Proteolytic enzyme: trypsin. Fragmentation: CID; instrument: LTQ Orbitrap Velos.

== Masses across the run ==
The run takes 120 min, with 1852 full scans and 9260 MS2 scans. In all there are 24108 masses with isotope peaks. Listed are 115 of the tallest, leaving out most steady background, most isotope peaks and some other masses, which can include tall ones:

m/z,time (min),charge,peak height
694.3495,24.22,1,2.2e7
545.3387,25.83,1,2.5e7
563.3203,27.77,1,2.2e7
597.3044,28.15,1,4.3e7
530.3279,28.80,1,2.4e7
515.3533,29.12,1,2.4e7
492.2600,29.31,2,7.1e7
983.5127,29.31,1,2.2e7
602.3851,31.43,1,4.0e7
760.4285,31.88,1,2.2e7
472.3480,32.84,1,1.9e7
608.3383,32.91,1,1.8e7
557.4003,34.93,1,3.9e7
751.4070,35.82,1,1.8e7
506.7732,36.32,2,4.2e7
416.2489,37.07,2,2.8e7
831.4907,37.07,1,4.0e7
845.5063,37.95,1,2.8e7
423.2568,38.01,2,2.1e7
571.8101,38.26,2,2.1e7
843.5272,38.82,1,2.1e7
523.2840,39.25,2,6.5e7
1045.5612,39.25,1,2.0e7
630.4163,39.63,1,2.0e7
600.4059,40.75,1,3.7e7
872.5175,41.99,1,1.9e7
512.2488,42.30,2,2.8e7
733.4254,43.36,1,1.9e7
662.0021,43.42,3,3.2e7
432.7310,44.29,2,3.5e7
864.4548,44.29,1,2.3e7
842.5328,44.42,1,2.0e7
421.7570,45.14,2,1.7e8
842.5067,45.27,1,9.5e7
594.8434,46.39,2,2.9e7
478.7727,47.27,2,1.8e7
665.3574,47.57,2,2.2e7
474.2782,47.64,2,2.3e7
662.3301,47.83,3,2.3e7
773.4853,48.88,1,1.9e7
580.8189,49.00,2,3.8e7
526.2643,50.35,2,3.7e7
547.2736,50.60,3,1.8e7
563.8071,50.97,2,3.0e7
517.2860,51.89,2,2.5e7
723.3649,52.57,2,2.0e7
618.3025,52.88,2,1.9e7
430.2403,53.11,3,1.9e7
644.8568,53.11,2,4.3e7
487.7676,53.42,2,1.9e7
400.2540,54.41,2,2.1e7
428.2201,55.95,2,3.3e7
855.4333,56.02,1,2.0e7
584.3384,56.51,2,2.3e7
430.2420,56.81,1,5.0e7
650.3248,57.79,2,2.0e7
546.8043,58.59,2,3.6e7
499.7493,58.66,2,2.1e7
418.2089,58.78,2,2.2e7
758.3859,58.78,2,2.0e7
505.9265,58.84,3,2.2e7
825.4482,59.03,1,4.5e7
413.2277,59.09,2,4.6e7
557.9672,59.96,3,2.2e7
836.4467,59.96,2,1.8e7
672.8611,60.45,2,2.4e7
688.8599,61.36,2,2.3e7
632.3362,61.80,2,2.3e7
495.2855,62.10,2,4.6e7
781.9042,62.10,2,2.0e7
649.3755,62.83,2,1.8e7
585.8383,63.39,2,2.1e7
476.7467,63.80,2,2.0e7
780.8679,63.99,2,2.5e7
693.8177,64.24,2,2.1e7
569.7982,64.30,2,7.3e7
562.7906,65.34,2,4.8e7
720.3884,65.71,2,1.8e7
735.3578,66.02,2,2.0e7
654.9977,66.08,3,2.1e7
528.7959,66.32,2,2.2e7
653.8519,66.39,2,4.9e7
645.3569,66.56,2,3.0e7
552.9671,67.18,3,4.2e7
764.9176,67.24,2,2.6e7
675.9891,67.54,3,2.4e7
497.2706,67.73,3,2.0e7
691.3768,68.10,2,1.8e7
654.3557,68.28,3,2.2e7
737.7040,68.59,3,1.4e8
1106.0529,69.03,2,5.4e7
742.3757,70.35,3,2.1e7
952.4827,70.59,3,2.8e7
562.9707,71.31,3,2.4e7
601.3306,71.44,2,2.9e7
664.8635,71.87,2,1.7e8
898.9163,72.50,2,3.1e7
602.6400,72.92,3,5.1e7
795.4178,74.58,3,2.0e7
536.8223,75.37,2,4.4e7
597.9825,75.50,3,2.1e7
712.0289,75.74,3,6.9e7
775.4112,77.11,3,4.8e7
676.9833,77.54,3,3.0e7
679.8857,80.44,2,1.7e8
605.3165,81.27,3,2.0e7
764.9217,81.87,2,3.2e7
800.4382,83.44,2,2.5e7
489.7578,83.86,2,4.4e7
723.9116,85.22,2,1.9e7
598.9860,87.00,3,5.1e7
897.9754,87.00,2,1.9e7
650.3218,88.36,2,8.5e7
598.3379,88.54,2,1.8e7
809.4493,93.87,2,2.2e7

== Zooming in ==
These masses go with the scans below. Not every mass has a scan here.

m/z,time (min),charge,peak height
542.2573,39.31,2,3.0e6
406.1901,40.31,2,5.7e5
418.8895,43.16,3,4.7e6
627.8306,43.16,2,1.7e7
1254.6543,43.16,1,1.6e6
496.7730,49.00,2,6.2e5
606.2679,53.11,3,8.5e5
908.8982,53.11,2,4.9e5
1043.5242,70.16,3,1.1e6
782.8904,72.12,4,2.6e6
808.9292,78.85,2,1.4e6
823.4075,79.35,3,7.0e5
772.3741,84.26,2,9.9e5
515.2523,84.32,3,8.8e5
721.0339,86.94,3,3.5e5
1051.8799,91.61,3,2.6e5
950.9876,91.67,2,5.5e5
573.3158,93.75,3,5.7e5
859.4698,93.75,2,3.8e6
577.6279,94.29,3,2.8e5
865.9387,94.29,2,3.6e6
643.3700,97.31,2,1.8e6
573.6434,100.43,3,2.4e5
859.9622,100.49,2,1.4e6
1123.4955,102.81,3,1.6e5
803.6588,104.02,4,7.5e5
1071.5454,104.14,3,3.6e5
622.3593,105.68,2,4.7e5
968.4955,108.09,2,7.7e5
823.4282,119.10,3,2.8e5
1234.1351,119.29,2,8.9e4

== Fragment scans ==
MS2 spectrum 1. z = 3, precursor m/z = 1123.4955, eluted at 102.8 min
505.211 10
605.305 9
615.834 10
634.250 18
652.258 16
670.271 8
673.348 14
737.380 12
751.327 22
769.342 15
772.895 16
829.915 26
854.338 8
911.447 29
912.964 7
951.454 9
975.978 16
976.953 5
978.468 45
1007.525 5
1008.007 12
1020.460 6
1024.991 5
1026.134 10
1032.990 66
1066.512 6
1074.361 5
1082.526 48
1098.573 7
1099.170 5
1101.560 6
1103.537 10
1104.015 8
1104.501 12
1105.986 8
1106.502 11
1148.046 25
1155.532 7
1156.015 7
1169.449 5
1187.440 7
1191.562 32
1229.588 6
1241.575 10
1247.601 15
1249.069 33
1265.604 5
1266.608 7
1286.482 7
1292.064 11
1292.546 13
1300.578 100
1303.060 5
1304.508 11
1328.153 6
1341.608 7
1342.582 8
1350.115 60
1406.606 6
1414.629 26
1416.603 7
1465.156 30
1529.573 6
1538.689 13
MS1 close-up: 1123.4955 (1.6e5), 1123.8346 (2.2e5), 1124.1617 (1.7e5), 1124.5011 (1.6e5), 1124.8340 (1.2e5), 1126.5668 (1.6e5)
Possible identities:
1. EYFTEVCDSMVNEYNAQDMRGDILAGLER: 0.99
Marked peaks:
m/z 1300.578: y23^2+
m/z 1032.990: y18^2+
m/z 1350.115: y24^2+
m/z 1082.526: y19^2+
m/z 1249.069: y22^2+
m/z 1191.562: y21^2+
m/z 1465.156: y26^2+
m/z 911.447: y16^2+
m/z 829.915: y15^2+
m/z 1414.629: y25^2+
m/z 1148.046: y20^2+
m/z 751.327: b6-H2O
m/z 652.258: b5-H2O
m/z 772.895: y14^2+
m/z 975.978: y17^2+
m/z 769.342: b6
m/z 673.348: y12^2+
m/z 1538.689: y27^2+
m/z 737.380: y13^2+
m/z 1292.064: y23-NH3^2+
m/z 1304.508: b11
m/z 615.834: y11^2+
m/z 1026.134: y27^3+
m/z 854.338: b7-H2O
m/z 670.271: b5
m/z 1341.608: y24-NH3^2+
m/z 1187.440: b10-H2O

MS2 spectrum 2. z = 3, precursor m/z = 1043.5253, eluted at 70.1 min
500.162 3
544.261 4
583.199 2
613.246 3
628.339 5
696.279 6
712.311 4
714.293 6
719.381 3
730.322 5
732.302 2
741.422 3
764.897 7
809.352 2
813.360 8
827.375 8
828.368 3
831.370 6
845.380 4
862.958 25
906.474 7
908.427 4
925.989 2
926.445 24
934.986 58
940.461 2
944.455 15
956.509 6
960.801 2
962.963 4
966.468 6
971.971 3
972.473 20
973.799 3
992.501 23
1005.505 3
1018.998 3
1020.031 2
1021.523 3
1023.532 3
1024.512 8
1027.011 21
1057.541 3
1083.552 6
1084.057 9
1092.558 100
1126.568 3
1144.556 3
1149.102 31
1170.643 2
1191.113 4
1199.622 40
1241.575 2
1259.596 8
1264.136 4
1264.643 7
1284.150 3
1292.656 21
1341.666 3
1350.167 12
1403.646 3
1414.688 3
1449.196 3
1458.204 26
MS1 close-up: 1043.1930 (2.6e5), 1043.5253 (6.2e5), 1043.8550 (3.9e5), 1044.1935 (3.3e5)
Possible identities:
1. LVSEDGETIISDGSPVTQETLSQISEHKK selected as M+1: 0.99
Marked peaks:
m/z 1092.558: y20^2+
m/z 934.986: y17^2+
m/z 1199.622: y22^2+
m/z 1149.102: y21^2+
m/z 1458.204: y27^2+
m/z 862.958: y15^2+
m/z 926.445: b9-H2O
m/z 992.501: y18^2+
m/z 1027.011: y19-H2O^2+
m/z 1292.656: y24^2+
m/z 972.473: y27^3+
m/z 944.455: b9
m/z 1350.167: y25^2+
m/z 1084.057: y20-H2O^2+ M+1
m/z 813.360: b8-H2O
m/z 1259.596: b12
m/z 764.897: y13^2+
m/z 1264.643: y23^2+ M+1
m/z 906.474: y16^2+
m/z 831.370: b8
m/z 956.509: y8
m/z 1083.552: y20-H2O^2+
m/z 628.339: y5
m/z 730.322: b7
m/z 544.261: b5
m/z 1191.113: y22-NH3^2+
m/z 1264.136: y23^2+
m/z 712.311: b7-H2O
m/z 1057.541: b10
m/z 1284.150: y24-NH3^2+
m/z 1403.646: b14
m/z 1449.196: y27-H2O^2+
m/z 1341.666: y25-NH3^2+
m/z 1414.688: y26^2+
m/z 741.422: y6
m/z 1126.568: b11-H2O
m/z 1241.575: b12-H2O
m/z 1170.643: y10
m/z 925.989: y17-H2O^2+

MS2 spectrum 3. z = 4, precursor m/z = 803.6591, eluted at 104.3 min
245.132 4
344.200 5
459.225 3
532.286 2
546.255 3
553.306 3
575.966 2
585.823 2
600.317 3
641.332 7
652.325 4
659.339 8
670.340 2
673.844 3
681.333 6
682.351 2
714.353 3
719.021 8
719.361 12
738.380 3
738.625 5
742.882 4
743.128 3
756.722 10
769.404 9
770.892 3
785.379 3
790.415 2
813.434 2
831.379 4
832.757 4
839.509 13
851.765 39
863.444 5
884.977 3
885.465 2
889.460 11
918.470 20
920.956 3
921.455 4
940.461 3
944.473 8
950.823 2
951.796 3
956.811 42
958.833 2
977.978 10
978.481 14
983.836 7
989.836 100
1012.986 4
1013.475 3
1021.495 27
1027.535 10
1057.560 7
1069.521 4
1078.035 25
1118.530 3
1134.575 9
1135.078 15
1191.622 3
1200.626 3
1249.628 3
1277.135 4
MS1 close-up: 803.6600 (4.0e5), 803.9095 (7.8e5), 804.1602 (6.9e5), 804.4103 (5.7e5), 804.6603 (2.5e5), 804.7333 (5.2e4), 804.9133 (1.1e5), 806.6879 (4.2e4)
Possible identities:
1. MLVDSIGDIIISNDGATILKEMDVDHPTAK: 0.99
Marked peaks:
m/z 989.836: y28^3+
m/z 956.811: y27^3+
m/z 851.765: y24^3+
m/z 1021.495: y19^2+
m/z 1078.035: y20^2+
m/z 918.470: y26^3+
m/z 1135.078: y21^2+ M+1
m/z 978.481: y18^2+ M+1
m/z 719.361: y20^3+ M+1
m/z 889.460: y25^3+
m/z 1027.535: y29^3+
m/z 756.722: y21^3+
m/z 977.978: y18^2+
m/z 1134.575: y21^2+
m/z 944.473: b9
m/z 719.021: y20^3+
m/z 659.339: b6
m/z 1057.560: b10
m/z 641.332: b6-H2O
m/z 681.333: y19^3+
m/z 344.200: b3
m/z 863.444: y16^2+
m/z 1069.521: y20-NH3^2+
m/z 652.325: y18^3+
m/z 1277.135: y24^2+
m/z 921.455: y17^2+ M+1
m/z 832.757: y23^3+
m/z 245.132: b2
m/z 1012.986: y19-NH3^2+
m/z 459.225: b4
m/z 546.255: b5
m/z 920.956: y17^2+
m/z 1013.475: y9
m/z 553.306: y5
m/z 790.415: y14-H2O^2+
m/z 575.966: y16^3+

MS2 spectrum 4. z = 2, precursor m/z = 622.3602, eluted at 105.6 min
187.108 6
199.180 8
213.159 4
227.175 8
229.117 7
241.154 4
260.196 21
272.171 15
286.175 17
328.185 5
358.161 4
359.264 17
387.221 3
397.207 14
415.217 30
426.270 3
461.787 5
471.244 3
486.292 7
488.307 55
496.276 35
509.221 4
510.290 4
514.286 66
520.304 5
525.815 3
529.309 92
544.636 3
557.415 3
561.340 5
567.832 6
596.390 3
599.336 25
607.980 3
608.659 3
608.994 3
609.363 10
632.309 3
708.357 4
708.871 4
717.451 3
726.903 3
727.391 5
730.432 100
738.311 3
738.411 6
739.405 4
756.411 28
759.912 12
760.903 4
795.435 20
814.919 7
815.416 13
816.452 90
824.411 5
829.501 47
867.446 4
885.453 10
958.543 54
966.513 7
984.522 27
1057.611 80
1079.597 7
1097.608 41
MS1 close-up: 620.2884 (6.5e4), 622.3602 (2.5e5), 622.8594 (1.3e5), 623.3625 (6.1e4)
Possible identities:
1. SVVEVIEEVLK: 0.99
Marked peaks:
m/z 730.432: y6
m/z 529.309: y9^2+
m/z 1057.611: y9
m/z 514.286: b5
m/z 488.307: y4
m/z 958.543: y8
m/z 829.501: y7
m/z 1097.608: b10
m/z 496.276: b5-H2O
m/z 415.217: b4
m/z 756.411: b7
m/z 984.522: b9
m/z 599.336: y5-H2O
m/z 260.196: y2
m/z 359.264: y3
m/z 286.175: b3
m/z 397.207: b4-H2O
m/z 885.453: b8
m/z 609.363: b6-H2O
m/z 486.292: a5
m/z 229.117: VE internal
m/z 966.513: b9-H2O
m/z 1079.597: b10-H2O
m/z 187.108: b2
m/z 328.185: VVE internal
m/z 520.304: y9-H2O^2+
m/z 358.161: EEV internal
m/z 867.446: b8-H2O
m/z 213.159: VI internal
m/z 471.244: EVIE internal
m/z 387.221: a4

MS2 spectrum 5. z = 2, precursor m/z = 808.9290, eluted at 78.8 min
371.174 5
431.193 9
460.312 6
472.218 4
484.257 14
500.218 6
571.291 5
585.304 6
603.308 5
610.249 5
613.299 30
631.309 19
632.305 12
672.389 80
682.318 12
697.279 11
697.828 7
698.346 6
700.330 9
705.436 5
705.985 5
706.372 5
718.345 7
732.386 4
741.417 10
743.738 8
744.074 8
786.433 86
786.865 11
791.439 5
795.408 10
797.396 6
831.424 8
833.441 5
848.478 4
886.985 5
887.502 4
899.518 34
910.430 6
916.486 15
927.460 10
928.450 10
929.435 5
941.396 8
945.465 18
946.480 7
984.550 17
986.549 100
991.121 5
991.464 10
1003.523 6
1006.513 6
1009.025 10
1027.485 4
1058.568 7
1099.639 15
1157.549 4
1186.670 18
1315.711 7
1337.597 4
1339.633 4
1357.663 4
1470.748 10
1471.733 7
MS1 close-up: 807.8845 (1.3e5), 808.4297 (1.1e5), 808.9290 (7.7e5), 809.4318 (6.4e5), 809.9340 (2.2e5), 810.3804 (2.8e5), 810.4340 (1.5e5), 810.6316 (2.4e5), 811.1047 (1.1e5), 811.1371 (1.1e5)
Possible identities:
1. MGIESISLNPDTVIK: 0.99
Marked peaks:
m/z 986.549: y9
m/z 786.433: y7
m/z 672.389: y6
m/z 899.518: y8
m/z 613.299: b6-H2O
m/z 631.309: b6
m/z 945.465: b9
m/z 1186.670: y11
m/z 1099.639: y10
m/z 1470.748: b14
m/z 928.450: b9-NH3
m/z 927.460: b9-H2O
m/z 700.330: b7-H2O
m/z 431.193: b4
m/z 831.424: b8
m/z 718.345: b7
m/z 1315.711: y12
m/z 500.218: b5-H2O
m/z 460.312: y4
m/z 1157.549: b11
m/z 1357.663: b13

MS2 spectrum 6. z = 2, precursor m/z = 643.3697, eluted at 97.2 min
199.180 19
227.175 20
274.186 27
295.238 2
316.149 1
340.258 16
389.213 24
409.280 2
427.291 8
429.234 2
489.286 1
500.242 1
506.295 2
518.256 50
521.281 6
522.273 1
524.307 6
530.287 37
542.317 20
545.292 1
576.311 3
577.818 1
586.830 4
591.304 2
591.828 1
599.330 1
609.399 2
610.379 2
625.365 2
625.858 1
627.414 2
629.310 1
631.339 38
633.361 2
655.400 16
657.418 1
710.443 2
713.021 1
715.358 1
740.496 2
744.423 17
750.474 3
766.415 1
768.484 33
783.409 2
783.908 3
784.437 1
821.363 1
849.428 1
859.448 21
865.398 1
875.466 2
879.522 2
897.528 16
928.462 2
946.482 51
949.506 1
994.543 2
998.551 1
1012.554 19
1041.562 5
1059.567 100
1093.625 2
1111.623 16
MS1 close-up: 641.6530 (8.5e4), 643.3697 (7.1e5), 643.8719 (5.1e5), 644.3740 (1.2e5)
Possible identities:
1. LILSDLLEDVR: 0.99
Marked peaks:
m/z 1059.567: y9
m/z 946.482: y8
m/z 518.256: y4
m/z 631.339: y5
m/z 530.287: y9^2+
m/z 768.484: b7
m/z 274.186: y2
m/z 389.213: y3
m/z 859.448: y7
m/z 227.175: b2
m/z 542.317: b5
m/z 1012.554: b9
m/z 199.180: a2
m/z 744.423: y6
m/z 1111.623: b10
m/z 897.528: b8
m/z 340.258: b3
m/z 655.400: b6
m/z 427.291: b4
m/z 521.281: y9-H2O^2+
m/z 524.307: b5-H2O
m/z 1041.562: y9-H2O
m/z 586.830: y10^2+
m/z 750.474: b7-H2O
m/z 429.234: ILSD internal
m/z 994.543: b9-H2O
m/z 409.280: b4-H2O
m/z 879.522: b8-H2O
m/z 928.462: y8-H2O
m/z 500.242: y4-H2O
m/z 577.818: y10-H2O^2+
m/z 316.149: LSD internal

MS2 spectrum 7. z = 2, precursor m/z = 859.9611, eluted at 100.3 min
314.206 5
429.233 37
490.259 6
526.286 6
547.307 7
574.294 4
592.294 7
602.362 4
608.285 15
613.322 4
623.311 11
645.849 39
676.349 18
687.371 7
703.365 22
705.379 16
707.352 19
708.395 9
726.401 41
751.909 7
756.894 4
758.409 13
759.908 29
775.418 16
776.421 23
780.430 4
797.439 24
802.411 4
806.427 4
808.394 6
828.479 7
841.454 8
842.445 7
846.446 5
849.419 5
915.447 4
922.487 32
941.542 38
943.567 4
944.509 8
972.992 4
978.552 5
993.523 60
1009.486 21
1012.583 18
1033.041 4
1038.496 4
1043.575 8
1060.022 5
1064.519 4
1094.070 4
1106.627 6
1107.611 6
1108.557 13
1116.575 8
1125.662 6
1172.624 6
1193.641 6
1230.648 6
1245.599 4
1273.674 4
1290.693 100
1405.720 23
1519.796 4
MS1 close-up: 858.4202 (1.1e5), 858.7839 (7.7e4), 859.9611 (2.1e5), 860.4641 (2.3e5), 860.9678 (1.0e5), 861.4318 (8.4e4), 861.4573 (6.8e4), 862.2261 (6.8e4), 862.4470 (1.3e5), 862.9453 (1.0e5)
Possible identities:
1. SLLDPSIAFVQ[+0.9840]DTIAK: 0.99
Marked peaks:
m/z 1290.693: y12
m/z 993.523: y9
m/z 726.401: b7
m/z 645.849: y12^2+
m/z 429.233: b4
m/z 922.487: y8
m/z 759.908: y14^2+
m/z 797.439: b8
m/z 1405.720: y13
m/z 703.365: y13^2+
m/z 676.349: y6
m/z 775.418: y7
m/z 708.395: b7-H2O
m/z 944.509: b9
m/z 1043.575: b10
m/z 547.307: y5
m/z 1193.641: y11
m/z 526.286: b5
m/z 1172.624: b11
m/z 314.206: b3
m/z 613.322: b6
m/z 1273.674: y12-NH3

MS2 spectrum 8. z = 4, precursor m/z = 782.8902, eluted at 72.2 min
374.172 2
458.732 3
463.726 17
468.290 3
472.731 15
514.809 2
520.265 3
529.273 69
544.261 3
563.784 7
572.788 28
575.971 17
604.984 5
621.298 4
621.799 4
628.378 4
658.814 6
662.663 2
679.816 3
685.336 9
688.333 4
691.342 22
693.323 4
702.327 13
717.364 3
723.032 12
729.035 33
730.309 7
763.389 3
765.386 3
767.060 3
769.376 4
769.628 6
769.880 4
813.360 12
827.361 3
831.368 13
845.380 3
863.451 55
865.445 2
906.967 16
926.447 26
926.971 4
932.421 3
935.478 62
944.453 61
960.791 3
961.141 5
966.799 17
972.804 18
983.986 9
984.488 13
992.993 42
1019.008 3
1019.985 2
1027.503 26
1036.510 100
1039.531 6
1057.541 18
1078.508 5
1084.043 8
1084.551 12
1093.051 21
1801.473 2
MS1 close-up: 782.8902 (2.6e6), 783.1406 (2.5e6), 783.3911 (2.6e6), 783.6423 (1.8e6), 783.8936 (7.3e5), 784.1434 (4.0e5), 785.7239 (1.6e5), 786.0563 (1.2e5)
Possible identities:
1. LVSEDGETIISDGSPVTQETLSQ[+0.9840]ISEHKK: 0.35
2. LVSEDGETIISDGSPVTQ[+0.9840]ETLSQISEHKK: 0.35
3. something unlisted: 0.30
Positional isomers that this scan does not fully resolve.
Marked peaks (first sequence):
m/z 1036.510: y19^2+
m/z 935.478: y17^2+
m/z 944.453: b9
m/z 863.451: y15^2+
m/z 992.993: y18^2+
m/z 729.035: y20^3+
m/z 1027.503: y19-H2O^2+
m/z 926.447: b9-H2O
m/z 691.342: y19^3+
m/z 1093.051: y20^2+
m/z 1057.541: b10
m/z 972.804: y27^3+
m/z 575.971: y15^3+
m/z 906.967: y16^2+
m/z 831.368: b8
m/z 984.488: y18-NH3^2+
m/z 1084.551: y20-H2O^2+ M+1
m/z 813.360: b8-H2O
m/z 983.986: y18-H2O^2+
m/z 1084.043: y20-H2O^2+
m/z 1039.531: b10-H2O
m/z 604.984: y16^3+
m/z 926.971: y17-NH3^2+
m/z 765.386: y13^2+
m/z 544.261: b5

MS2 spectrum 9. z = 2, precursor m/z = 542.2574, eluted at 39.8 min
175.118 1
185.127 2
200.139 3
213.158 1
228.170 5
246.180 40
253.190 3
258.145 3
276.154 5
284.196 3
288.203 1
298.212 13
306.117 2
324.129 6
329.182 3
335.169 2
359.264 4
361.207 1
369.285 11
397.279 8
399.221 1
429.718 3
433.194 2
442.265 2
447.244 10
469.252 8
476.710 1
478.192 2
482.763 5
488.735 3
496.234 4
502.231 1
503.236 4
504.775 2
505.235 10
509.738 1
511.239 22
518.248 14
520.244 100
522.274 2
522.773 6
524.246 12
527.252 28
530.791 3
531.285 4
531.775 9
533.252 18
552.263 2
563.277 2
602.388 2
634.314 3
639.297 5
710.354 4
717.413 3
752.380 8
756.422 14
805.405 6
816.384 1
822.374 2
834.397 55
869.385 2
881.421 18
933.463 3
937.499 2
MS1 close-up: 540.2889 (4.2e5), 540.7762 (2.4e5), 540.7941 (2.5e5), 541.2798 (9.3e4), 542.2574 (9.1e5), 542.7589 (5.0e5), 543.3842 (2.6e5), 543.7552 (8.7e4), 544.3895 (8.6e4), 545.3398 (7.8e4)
Possible identities: unidentified

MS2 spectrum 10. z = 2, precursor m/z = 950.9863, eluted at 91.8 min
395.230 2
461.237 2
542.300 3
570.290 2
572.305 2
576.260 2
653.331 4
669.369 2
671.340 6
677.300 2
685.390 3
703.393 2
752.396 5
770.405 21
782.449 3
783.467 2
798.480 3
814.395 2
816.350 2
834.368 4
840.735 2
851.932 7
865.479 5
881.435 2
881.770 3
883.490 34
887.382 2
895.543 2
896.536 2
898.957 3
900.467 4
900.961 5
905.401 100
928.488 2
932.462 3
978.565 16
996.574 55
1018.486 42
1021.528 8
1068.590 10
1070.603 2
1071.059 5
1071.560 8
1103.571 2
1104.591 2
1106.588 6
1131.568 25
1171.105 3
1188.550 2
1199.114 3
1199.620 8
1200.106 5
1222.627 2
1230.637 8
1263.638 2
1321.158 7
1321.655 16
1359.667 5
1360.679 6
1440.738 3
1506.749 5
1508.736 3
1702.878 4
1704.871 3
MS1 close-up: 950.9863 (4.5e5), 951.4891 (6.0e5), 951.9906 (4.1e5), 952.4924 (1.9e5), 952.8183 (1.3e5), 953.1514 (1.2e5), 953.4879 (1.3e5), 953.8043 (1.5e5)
Possible identities:
1. TPPVFEVILPMTDEGQK: 0.99
Marked peaks:
m/z 905.401: y8
m/z 996.574: b9
m/z 1018.486: y9
m/z 883.490: b8
m/z 1131.568: y10
m/z 770.405: b7
m/z 978.565: b9-H2O
m/z 1230.637: y11
m/z 851.932: y15^2+
m/z 671.340: b6
m/z 1360.679: y12 M+1
m/z 1506.749: y13
m/z 865.479: b8-H2O
m/z 1359.667: y12
m/z 900.961: y16^2+ M+1
m/z 752.396: b7-H2O
m/z 1702.878: y15
m/z 900.467: y16^2+
m/z 653.331: b6-H2O
m/z 1440.738: b13
m/z 542.300: b5
m/z 685.390: PVFEVI internal
m/z 395.230: b4
m/z 461.237: y4
m/z 576.260: y5
m/z 887.382: y8-H2O
m/z 570.290: PPVFE internal
m/z 572.305: PVFEV internal
m/z 677.300: y6

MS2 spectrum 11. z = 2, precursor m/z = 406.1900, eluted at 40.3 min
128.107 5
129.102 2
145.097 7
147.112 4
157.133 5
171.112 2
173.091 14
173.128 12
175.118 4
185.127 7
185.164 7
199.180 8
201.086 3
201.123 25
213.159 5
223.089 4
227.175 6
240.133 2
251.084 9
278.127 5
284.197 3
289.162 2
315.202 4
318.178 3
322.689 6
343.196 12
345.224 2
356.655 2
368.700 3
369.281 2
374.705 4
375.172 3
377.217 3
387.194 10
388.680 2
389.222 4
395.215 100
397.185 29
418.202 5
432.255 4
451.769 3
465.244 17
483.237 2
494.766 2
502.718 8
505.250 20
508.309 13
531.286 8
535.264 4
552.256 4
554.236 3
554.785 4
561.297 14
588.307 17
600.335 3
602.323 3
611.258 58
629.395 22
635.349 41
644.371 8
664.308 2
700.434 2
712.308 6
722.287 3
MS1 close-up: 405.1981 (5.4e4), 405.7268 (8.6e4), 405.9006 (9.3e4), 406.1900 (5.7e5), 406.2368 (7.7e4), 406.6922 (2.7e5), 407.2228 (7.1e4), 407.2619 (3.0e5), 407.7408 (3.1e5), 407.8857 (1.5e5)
Possible identities:
1. VTGFECR: 0.98
Marked peaks:
m/z 611.258: y5
m/z 397.185: prec-H2O^2+
m/z 201.123: b2
m/z 173.128: a2
m/z 712.308: y6
m/z 278.127: y2
m/z 175.118: y1
m/z 554.236: y4
m/z 356.655: y6^2+
m/z 240.133: b3-H2O

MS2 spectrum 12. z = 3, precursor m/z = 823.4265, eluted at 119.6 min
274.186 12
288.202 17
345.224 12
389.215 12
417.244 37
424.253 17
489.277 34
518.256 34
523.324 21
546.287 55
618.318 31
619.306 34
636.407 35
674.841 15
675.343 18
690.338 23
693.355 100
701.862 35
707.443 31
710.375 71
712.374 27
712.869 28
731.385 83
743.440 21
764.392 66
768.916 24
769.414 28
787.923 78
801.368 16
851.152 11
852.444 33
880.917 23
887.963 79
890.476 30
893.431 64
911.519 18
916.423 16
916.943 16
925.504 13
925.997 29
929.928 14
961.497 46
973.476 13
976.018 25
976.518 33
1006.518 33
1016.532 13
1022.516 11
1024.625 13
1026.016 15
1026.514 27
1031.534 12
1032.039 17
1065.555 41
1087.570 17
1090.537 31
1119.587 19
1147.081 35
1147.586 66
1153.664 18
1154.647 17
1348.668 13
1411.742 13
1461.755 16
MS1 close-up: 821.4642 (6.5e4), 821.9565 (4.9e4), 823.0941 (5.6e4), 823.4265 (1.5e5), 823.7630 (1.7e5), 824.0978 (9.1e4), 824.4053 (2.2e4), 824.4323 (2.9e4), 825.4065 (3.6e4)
Possible identities:
1. GPVAVVLADNEPGELLEAFEELR selected as M+1: 0.99
Marked peaks:
m/z 693.355: y5
m/z 764.392: y6
m/z 893.431: y7
m/z 546.287: y4
m/z 1065.555: b11
m/z 417.244: y3
m/z 701.862: y12^2+
m/z 636.407: b7
m/z 1006.518: y8
m/z 707.443: b8
m/z 880.917: y15^2+
m/z 523.324: b6
m/z 675.343: y5-H2O
m/z 288.202: y2
m/z 424.253: b5
m/z 1461.755: b15
m/z 1348.668: b14
m/z 1022.516: y18^2+

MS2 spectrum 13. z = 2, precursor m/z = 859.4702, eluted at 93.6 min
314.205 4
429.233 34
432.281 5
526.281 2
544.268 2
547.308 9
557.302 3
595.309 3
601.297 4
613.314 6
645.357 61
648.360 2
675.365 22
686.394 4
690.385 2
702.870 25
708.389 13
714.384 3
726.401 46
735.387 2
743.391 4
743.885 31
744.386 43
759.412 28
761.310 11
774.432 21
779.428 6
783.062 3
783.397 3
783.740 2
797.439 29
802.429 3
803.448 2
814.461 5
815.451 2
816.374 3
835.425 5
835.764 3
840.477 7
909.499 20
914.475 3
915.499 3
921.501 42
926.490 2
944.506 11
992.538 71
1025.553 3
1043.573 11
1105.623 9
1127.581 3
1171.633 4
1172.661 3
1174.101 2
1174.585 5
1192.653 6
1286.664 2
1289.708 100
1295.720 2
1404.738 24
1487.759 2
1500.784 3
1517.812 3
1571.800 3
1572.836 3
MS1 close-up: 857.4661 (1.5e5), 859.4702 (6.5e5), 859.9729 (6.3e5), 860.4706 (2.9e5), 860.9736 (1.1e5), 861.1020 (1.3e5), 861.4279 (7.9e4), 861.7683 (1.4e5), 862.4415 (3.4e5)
Against scan 7, the neutral mass is about 0.98 Da lighter. Recurring here: that scan's b4, b5, b6, b7, b8, b9, b10 and y5. Shifted by that mass: scan 7's b11 to 1171.633, y6 to 675.365, y7 to 774.432, y8 to 921.501, y9 to 992.538.
Possible identities:
1. SLLDPSIAFVQDTIAK: 0.99
Marked peaks:
m/z 1289.708: y12
m/z 992.538: y9
m/z 645.357: y12^2+
m/z 726.401: b7
m/z 921.501: y8
m/z 429.233: b4
m/z 797.439: b8
m/z 759.412: y14^2+
m/z 702.870: y13^2+
m/z 1404.738: y13
m/z 675.365: y6
m/z 774.432: y7
m/z 708.389: b7-H2O
m/z 944.506: b9
m/z 1043.573: b10
m/z 547.308: y5
m/z 1105.623: y10
m/z 613.314: b6
m/z 779.428: b8-H2O
m/z 1192.653: y11
m/z 432.281: y4
m/z 1171.633: b11
m/z 314.205: b3
m/z 1500.784: b14
m/z 1517.812: y14
m/z 595.309: b6-H2O
m/z 1286.664: b12
m/z 526.281: b5
m/z 926.490: b9-H2O

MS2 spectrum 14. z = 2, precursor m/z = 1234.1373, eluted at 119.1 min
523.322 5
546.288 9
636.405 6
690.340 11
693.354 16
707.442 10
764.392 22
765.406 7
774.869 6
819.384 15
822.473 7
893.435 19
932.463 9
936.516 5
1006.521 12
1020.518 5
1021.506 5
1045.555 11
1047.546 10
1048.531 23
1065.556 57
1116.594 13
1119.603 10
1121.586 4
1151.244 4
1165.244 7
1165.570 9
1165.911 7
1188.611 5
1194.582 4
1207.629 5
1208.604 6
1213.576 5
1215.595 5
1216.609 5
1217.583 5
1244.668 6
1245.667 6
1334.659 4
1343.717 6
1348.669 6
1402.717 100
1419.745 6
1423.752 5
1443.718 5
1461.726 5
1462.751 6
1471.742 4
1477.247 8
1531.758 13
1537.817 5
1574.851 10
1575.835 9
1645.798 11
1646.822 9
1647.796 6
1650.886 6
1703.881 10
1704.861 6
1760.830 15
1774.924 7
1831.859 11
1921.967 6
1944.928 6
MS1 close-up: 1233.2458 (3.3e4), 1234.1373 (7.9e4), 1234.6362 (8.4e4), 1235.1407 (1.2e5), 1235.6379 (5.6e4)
Possible identities:
1. GPVAVVLADNEPGELLEAFEELR: 0.99
Marked peaks:
m/z 1402.717: y12
m/z 1065.556: b11
m/z 1048.531: b11-NH3
m/z 764.392: y6
m/z 893.435: y7
m/z 693.354: y5
m/z 1760.830: y15
m/z 1531.758: y13
m/z 1006.521: y8
m/z 1831.859: y16
m/z 1645.798: y14
m/z 707.442: b8
m/z 1047.546: b11-H2O
m/z 1119.603: y9
m/z 1703.881: b17
m/z 1574.851: b16
m/z 546.288: y4
m/z 1774.924: b18
m/z 822.473: b9
m/z 1348.669: b14
m/z 636.405: b7
m/z 523.322: b6
m/z 936.516: b10

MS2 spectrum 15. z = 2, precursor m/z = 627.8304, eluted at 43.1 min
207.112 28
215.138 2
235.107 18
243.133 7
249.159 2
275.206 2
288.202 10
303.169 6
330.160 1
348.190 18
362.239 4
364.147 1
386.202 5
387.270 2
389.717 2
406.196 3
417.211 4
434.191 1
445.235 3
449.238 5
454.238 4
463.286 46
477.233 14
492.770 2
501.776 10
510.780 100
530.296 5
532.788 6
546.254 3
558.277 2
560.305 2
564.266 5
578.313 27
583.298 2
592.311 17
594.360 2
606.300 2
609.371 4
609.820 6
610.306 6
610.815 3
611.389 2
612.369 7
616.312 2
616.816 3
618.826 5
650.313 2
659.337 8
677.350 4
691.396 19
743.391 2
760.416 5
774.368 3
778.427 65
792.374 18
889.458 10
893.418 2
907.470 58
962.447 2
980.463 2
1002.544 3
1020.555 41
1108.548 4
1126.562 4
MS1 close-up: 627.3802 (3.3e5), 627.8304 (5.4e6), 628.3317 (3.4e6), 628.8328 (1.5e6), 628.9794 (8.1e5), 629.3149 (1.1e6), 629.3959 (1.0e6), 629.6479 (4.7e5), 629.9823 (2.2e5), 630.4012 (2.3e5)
Possible identities:
1. AYLESIDTSKK: 0.99
Marked peaks:
m/z 510.780: y9^2+
m/z 778.427: y7
m/z 907.470: y8
m/z 463.286: y4
m/z 1020.555: y9
m/z 207.112: a2
m/z 578.313: y5
m/z 691.396: y6
m/z 235.107: b2
m/z 792.374: b7
m/z 348.190: b3
m/z 592.311: y10^2+
m/z 477.233: b4
m/z 501.776: y9-H2O^2+
m/z 889.458: y8-H2O
m/z 659.337: b6-H2O
m/z 243.133: LE internal
m/z 449.238: a4
m/z 618.826: prec-H2O^2+
m/z 760.416: y7-H2O
m/z 564.266: b5
m/z 362.239: y3
m/z 1108.548: b10
m/z 677.350: b6
m/z 454.238: y8^2+
m/z 546.254: b5-H2O
m/z 445.235: y8-H2O^2+
m/z 406.196: YLE internal
m/z 1002.544: y9-H2O
m/z 774.368: b7-H2O
m/z 962.447: b9-H2O
m/z 389.717: y7^2+
m/z 275.206: y2
m/z 560.305: y5-H2O
m/z 215.138: LE-CO internal
m/z 893.418: b8
m/z 980.463: b9

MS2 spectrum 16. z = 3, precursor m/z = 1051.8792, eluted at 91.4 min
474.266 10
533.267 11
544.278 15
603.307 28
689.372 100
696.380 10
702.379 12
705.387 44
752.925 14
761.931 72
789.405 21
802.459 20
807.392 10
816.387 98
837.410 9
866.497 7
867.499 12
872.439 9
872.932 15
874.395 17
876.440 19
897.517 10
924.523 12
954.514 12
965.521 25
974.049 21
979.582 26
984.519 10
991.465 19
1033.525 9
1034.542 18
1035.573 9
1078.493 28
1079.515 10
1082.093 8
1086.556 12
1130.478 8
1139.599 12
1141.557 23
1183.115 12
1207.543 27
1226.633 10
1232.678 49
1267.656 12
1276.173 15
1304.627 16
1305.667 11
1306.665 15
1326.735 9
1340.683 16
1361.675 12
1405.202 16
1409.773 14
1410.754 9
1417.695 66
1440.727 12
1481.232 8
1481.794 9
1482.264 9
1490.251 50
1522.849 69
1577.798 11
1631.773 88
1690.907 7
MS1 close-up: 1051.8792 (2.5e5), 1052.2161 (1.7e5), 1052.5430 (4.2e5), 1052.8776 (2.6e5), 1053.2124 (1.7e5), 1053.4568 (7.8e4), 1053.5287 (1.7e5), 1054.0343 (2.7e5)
Possible identities:
1. MLGELPSKETPLLIPLDVQ[+0.9840]SDSSVEEAVR: 0.99
Marked peaks:
m/z 816.387: y15^2+
m/z 1631.773: y15
m/z 761.931: b14^2+
m/z 1522.849: b14
m/z 1490.251: b28^2+
m/z 705.387: b13^2+
m/z 1078.493: y10
m/z 603.307: y5
m/z 1207.543: y11
m/z 965.521: b18-NH3^2+
m/z 974.049: b18^2+
m/z 789.405: y7
m/z 991.465: y9
m/z 876.440: y8
m/z 1034.542: y19^2+
m/z 1340.683: b25^2+
m/z 1405.202: b26^2+
m/z 544.278: b5
m/z 1276.173: b24^2+
m/z 872.932: y16^2+
m/z 752.925: b14-H2O^2+
m/z 1409.773: b13
m/z 1086.556: b10
m/z 1440.727: b27^2+
m/z 702.379: y6
m/z 924.523: b17^2+
m/z 1267.656: b24-NH3^2+
m/z 1139.599: b21^2+
m/z 1183.115: b22^2+
m/z 1305.667: y24^2+
m/z 1226.633: b23^2+
m/z 807.392: y15-H2O^2+
m/z 696.380: b13-H2O^2+
m/z 474.266: y4
m/z 1082.093: b20^2+
m/z 1481.232: b28-H2O^2+

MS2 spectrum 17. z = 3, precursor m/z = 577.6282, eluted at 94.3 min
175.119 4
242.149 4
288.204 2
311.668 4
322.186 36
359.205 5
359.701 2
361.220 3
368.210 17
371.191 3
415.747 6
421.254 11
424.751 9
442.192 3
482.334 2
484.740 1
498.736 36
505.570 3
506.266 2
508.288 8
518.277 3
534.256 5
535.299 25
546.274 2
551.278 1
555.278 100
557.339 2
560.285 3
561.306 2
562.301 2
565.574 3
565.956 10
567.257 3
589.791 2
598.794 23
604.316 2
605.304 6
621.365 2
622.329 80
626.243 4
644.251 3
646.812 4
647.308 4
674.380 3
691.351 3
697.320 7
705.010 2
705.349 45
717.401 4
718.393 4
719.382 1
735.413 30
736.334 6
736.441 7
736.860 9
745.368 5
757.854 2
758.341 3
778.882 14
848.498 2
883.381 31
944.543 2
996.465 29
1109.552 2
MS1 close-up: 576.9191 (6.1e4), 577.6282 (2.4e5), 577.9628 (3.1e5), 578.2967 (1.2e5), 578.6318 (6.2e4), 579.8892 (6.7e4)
Possible identities:
1. LQEYYGEILSNVFR: 0.99
Marked peaks:
m/z 622.329: y5
m/z 322.186: y2
m/z 883.381: b7
m/z 735.413: y6
m/z 996.465: b8
m/z 535.299: y4
m/z 368.210: y6^2+
m/z 421.254: y3
m/z 424.751: y7^2+
m/z 736.860: y12-NH3^2+
m/z 697.320: b5
m/z 415.747: y7-H2O^2+
m/z 736.334: b6-H2O
m/z 605.304: y5-NH3
m/z 359.205: y6-H2O^2+
m/z 745.368: y12^2+
m/z 534.256: b4
m/z 311.668: y5^2+
m/z 717.401: y6-H2O
m/z 718.393: y6-NH3
m/z 175.119: y1
m/z 242.149: b2
m/z 518.277: y4-NH3
m/z 371.191: b3
m/z 848.498: y7
m/z 1109.552: b9
m/z 359.701: y6-NH3^2+
m/z 604.316: y5-H2O

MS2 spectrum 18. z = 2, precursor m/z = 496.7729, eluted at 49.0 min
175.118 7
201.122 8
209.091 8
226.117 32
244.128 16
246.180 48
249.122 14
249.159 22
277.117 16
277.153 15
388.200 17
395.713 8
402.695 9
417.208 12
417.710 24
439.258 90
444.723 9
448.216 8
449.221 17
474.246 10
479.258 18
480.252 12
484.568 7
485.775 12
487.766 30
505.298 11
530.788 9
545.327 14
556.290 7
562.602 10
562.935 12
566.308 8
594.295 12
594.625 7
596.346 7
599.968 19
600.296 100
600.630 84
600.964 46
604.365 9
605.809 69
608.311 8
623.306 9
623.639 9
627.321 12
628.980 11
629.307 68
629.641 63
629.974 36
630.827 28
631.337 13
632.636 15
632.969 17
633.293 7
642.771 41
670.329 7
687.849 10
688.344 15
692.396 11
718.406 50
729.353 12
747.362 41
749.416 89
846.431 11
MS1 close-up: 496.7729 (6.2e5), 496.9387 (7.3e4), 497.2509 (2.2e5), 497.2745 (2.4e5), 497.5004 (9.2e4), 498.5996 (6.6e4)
Possible identities:
1. DKGFGLEVK: 0.99
Marked peaks:
m/z 439.258: y8^2+
m/z 749.416: y7
m/z 246.180: y2
m/z 747.362: b7
m/z 226.117: b2-H2O
m/z 487.766: prec-H2O^2+
m/z 244.128: b2
m/z 545.327: y5
m/z 729.353: b7-H2O
m/z 692.396: y6
m/z 846.431: b8
m/z 448.216: b4

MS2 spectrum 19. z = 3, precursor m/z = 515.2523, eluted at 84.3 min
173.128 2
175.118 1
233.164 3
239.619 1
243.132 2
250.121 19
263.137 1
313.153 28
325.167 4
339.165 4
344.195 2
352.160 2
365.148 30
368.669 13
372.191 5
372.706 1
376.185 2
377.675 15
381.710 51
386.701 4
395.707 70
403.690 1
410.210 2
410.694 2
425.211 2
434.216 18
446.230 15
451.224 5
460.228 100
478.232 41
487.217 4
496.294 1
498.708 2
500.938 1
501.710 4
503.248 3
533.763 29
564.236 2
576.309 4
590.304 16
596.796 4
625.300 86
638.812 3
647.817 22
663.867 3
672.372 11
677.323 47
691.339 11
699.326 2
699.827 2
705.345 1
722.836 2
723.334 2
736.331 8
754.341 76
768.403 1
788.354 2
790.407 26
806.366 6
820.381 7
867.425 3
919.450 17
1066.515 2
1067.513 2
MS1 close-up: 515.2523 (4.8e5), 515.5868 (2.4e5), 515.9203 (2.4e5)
Possible identities:
1. VDHPDILEFIDCK: 0.99
Marked peaks:
m/z 460.228: b8^2+
m/z 625.300: y5
m/z 754.341: y6
m/z 395.707: b7^2+
m/z 677.323: b6
m/z 478.232: y4
m/z 365.148: y3
m/z 533.763: b9^2+
m/z 313.153: y5^2+
m/z 790.407: b7
m/z 647.817: b11^2+
m/z 250.121: y2
m/z 434.216: y7^2+
m/z 919.450: b8
m/z 590.304: b10^2+
m/z 377.675: y6^2+
m/z 368.669: y6-H2O^2+
m/z 736.331: y6-H2O
m/z 451.224: b8-H2O^2+
m/z 386.701: b7-H2O^2+
m/z 339.165: b6^2+
m/z 596.796: y10^2+
m/z 638.812: b11-H2O^2+
m/z 867.425: y7
m/z 425.211: y7-H2O^2+
m/z 243.132: LE internal
m/z 1067.513: b9 M+1
m/z 723.334: y12^2+ M+1
m/z 1066.515: b9
m/z 564.236: b5
m/z 722.836: y12^2+
m/z 699.827: b12^2+ M+1
m/z 699.326: b12^2+
m/z 376.185: FID internal
m/z 352.160: b3
m/z 239.619: y4^2+

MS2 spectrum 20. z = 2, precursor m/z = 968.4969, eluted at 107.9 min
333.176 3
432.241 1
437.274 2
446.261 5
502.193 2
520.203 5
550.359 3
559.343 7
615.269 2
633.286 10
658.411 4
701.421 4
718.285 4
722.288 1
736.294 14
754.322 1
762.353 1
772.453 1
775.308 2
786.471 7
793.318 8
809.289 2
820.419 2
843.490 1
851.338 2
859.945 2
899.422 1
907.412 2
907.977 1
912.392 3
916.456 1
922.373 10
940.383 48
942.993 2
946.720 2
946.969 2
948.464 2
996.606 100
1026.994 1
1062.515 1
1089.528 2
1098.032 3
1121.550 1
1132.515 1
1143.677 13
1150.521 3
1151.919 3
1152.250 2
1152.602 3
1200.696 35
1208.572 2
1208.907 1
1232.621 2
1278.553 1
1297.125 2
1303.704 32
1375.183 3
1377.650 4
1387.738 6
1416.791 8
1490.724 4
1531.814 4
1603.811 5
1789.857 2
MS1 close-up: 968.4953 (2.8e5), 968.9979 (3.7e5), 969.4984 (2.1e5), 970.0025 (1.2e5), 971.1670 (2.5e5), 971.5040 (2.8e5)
Possible identities:
1. FADADLCGFPIQVILGEK: 0.99
Marked peaks:
m/z 996.606: y9
m/z 940.383: b9
m/z 1200.696: y11
m/z 1303.704: y12
m/z 736.294: b7
m/z 1143.677: y10
m/z 922.373: b9-H2O
m/z 633.286: b6
m/z 793.318: b8
m/z 1416.791: y13
m/z 559.343: y5
m/z 786.471: y7
m/z 520.203: b5
m/z 446.261: y4
m/z 1603.811: b15
m/z 658.411: y6
m/z 1490.724: b14
m/z 1377.650: b13
m/z 718.285: b7-H2O
m/z 1531.814: y14
m/z 1150.521: b11
m/z 912.392: a9
m/z 333.176: y3
m/z 775.308: b8-H2O
m/z 502.193: b5-H2O
m/z 615.269: b6-H2O
m/z 1132.515: b11-H2O

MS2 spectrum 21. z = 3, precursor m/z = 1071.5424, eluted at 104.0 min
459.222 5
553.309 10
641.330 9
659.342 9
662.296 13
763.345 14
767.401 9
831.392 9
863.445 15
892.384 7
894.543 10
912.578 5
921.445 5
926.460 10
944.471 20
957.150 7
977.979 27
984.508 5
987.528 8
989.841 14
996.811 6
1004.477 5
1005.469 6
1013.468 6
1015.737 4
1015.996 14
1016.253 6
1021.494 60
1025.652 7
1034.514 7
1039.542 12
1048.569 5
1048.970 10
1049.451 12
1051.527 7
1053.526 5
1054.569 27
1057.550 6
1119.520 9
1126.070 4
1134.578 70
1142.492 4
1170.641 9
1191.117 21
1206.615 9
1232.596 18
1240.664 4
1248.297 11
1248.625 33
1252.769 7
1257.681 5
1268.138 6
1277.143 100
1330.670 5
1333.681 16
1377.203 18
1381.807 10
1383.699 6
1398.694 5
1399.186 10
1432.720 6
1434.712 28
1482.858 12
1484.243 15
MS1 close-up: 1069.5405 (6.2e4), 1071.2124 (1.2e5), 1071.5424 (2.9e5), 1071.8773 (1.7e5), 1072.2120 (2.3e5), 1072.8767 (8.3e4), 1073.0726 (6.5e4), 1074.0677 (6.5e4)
Possible identities:
1. MLVDSIGDIIISNDGATILKEMDVDHPTAK selected as M+1: 0.99
Marked peaks:
m/z 1277.143: y24^2+
m/z 1134.578: y21^2+
m/z 1021.494: y19^2+
m/z 1248.625: y23^2+
m/z 1434.712: y27^2+
m/z 977.979: y18^2+
m/z 1191.117: y22^2+
m/z 944.471: b9
m/z 1377.203: y26^2+
m/z 1333.681: y25^2+
m/z 1484.243: y28^2+
m/z 863.445: y16^2+
m/z 989.841: y28^3+
m/z 1039.542: b10-H2O
m/z 553.309: y5
m/z 926.460: b9-H2O
m/z 1399.186: b26^2+ M+1
m/z 659.342: b6
m/z 1170.641: b11
m/z 641.330: b6-H2O
m/z 831.392: b8
m/z 767.401: y7
m/z 1268.138: y24-H2O^2+
m/z 1383.699: y12
m/z 1013.468: y9
m/z 1057.550: b10
m/z 1398.694: b26^2+
m/z 1257.681: b12
m/z 459.222: b4
m/z 1126.070: y21-NH3^2+

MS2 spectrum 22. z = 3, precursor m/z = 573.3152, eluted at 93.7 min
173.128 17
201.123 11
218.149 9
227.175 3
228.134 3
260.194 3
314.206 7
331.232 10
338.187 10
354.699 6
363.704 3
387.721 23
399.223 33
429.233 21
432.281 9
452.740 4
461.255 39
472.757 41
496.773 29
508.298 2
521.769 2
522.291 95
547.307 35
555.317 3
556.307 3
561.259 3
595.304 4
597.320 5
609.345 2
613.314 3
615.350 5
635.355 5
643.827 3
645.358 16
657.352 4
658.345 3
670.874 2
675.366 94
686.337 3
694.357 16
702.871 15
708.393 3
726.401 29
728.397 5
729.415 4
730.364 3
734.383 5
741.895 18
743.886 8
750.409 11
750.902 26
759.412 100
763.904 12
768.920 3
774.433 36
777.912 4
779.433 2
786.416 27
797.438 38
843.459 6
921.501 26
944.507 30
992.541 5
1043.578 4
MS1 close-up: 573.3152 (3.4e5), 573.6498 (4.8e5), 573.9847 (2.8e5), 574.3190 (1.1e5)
Same neutral mass as scan 13, at another charge and at about the same time. Shared peaks include scan 13's y5, y6, y7, y8, y9, y12^2+, y13^2+ and y14^2+.
Possible identities:
1. SLLDPSIAFVQDTIAK: 0.99
Marked peaks:
m/z 759.412: y14^2+
m/z 675.366: y6
m/z 461.255: y8^2+
m/z 797.438: b8
m/z 774.433: y7
m/z 547.307: y5
m/z 944.507: b9
m/z 496.773: y9^2+
m/z 726.401: b7
m/z 750.902: y14-NH3^2+
m/z 921.501: y8
m/z 387.721: y7^2+
m/z 429.233: b4
m/z 173.128: a2
m/z 645.358: y12^2+
m/z 694.357: y13-NH3^2+
m/z 702.871: y13^2+
m/z 201.123: b2
m/z 750.409: y14-H2O^2+
m/z 331.232: y3
m/z 338.187: y6^2+
m/z 432.281: y4
m/z 218.149: y2
m/z 314.206: b3
m/z 992.541: y9
m/z 615.350: PSIAFV internal
m/z 595.304: b6-H2O
m/z 452.740: y8-NH3^2+
m/z 657.352: y6-H2O
m/z 1043.578: b10
m/z 658.345: y6-NH3
m/z 227.175: LL internal
m/z 613.314: b6
m/z 228.134: VQ internal
m/z 708.393: b7-H2O
m/z 779.433: b8-H2O

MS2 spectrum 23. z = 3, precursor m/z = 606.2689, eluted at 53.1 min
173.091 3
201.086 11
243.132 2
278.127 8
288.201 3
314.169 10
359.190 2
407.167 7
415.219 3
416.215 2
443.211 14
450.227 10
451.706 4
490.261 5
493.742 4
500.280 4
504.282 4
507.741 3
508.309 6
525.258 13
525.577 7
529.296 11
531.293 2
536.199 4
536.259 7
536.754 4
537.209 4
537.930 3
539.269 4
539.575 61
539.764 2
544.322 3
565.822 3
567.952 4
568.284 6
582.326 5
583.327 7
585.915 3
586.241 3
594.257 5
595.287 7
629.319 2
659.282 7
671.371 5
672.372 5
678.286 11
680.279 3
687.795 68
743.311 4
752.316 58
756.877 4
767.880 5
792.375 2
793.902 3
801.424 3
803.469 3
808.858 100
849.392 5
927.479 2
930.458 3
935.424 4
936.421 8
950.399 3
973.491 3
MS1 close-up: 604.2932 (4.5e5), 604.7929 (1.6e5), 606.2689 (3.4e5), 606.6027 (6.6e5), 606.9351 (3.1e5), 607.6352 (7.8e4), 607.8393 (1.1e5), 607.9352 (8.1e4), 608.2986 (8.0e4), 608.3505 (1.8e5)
Possible identities:
1. AELEGDMGDSHMGLQAR: 0.99
Marked peaks:
m/z 808.858: y15^2+
m/z 687.795: y13^2+
m/z 539.575: y15^3+
m/z 752.316: y14^2+
m/z 443.211: b4
m/z 201.086: b2
m/z 314.169: b3
m/z 450.227: y8^2+
m/z 659.282: y12^2+
m/z 743.311: y14-H2O^2+
m/z 507.741: y9^2+
m/z 173.091: a2
m/z 544.322: y5
m/z 415.219: a4
m/z 243.132: EL internal

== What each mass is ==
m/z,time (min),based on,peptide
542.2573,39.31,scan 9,unassigned
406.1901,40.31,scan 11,VTGFECR
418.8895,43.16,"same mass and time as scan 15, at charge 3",AYLESIDTSKK
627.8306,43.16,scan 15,AYLESIDTSKK
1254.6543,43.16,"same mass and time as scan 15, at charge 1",AYLESIDTSKK
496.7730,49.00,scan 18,DKGFGLEVK
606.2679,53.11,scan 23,AELEGDMGDSHMGLQAR
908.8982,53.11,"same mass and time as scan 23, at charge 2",AELEGDMGDSHMGLQAR
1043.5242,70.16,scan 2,LVSEDGETIISDGSPVTQETLSQISEHKK selected as M+1
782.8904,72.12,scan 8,LVSEDGETIISDGSPVTQETLSQ[+0.9840]ISEHKK (only a guess)
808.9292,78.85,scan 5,MGIESISLNPDTVIK
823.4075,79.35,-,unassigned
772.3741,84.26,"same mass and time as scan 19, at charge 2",VDHPDILEFIDCK
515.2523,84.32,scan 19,VDHPDILEFIDCK
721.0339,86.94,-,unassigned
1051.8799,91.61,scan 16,MLGELPSKETPLLIPLDVQ[+0.9840]SDSSVEEAVR
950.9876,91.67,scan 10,TPPVFEVILPMTDEGQK
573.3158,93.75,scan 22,SLLDPSIAFVQDTIAK
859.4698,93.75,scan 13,SLLDPSIAFVQDTIAK
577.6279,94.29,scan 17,LQEYYGEILSNVFR
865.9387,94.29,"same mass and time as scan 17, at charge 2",LQEYYGEILSNVFR
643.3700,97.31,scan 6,LILSDLLEDVR
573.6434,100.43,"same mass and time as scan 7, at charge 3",SLLDPSIAFVQ[+0.9840]DTIAK
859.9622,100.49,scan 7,SLLDPSIAFVQ[+0.9840]DTIAK
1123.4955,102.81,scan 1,EYFTEVCDSMVNEYNAQDMRGDILAGLER
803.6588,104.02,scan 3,MLVDSIGDIIISNDGATILKEMDVDHPTAK
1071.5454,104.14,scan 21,MLVDSIGDIIISNDGATILKEMDVDHPTAK selected as M+1
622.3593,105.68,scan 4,SVVEVIEEVLK
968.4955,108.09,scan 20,FADADLCGFPIQVILGEK
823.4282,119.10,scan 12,GPVAVVLADNEPGELLEAFEELR selected as M+1
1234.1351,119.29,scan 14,GPVAVVLADNEPGELLEAFEELR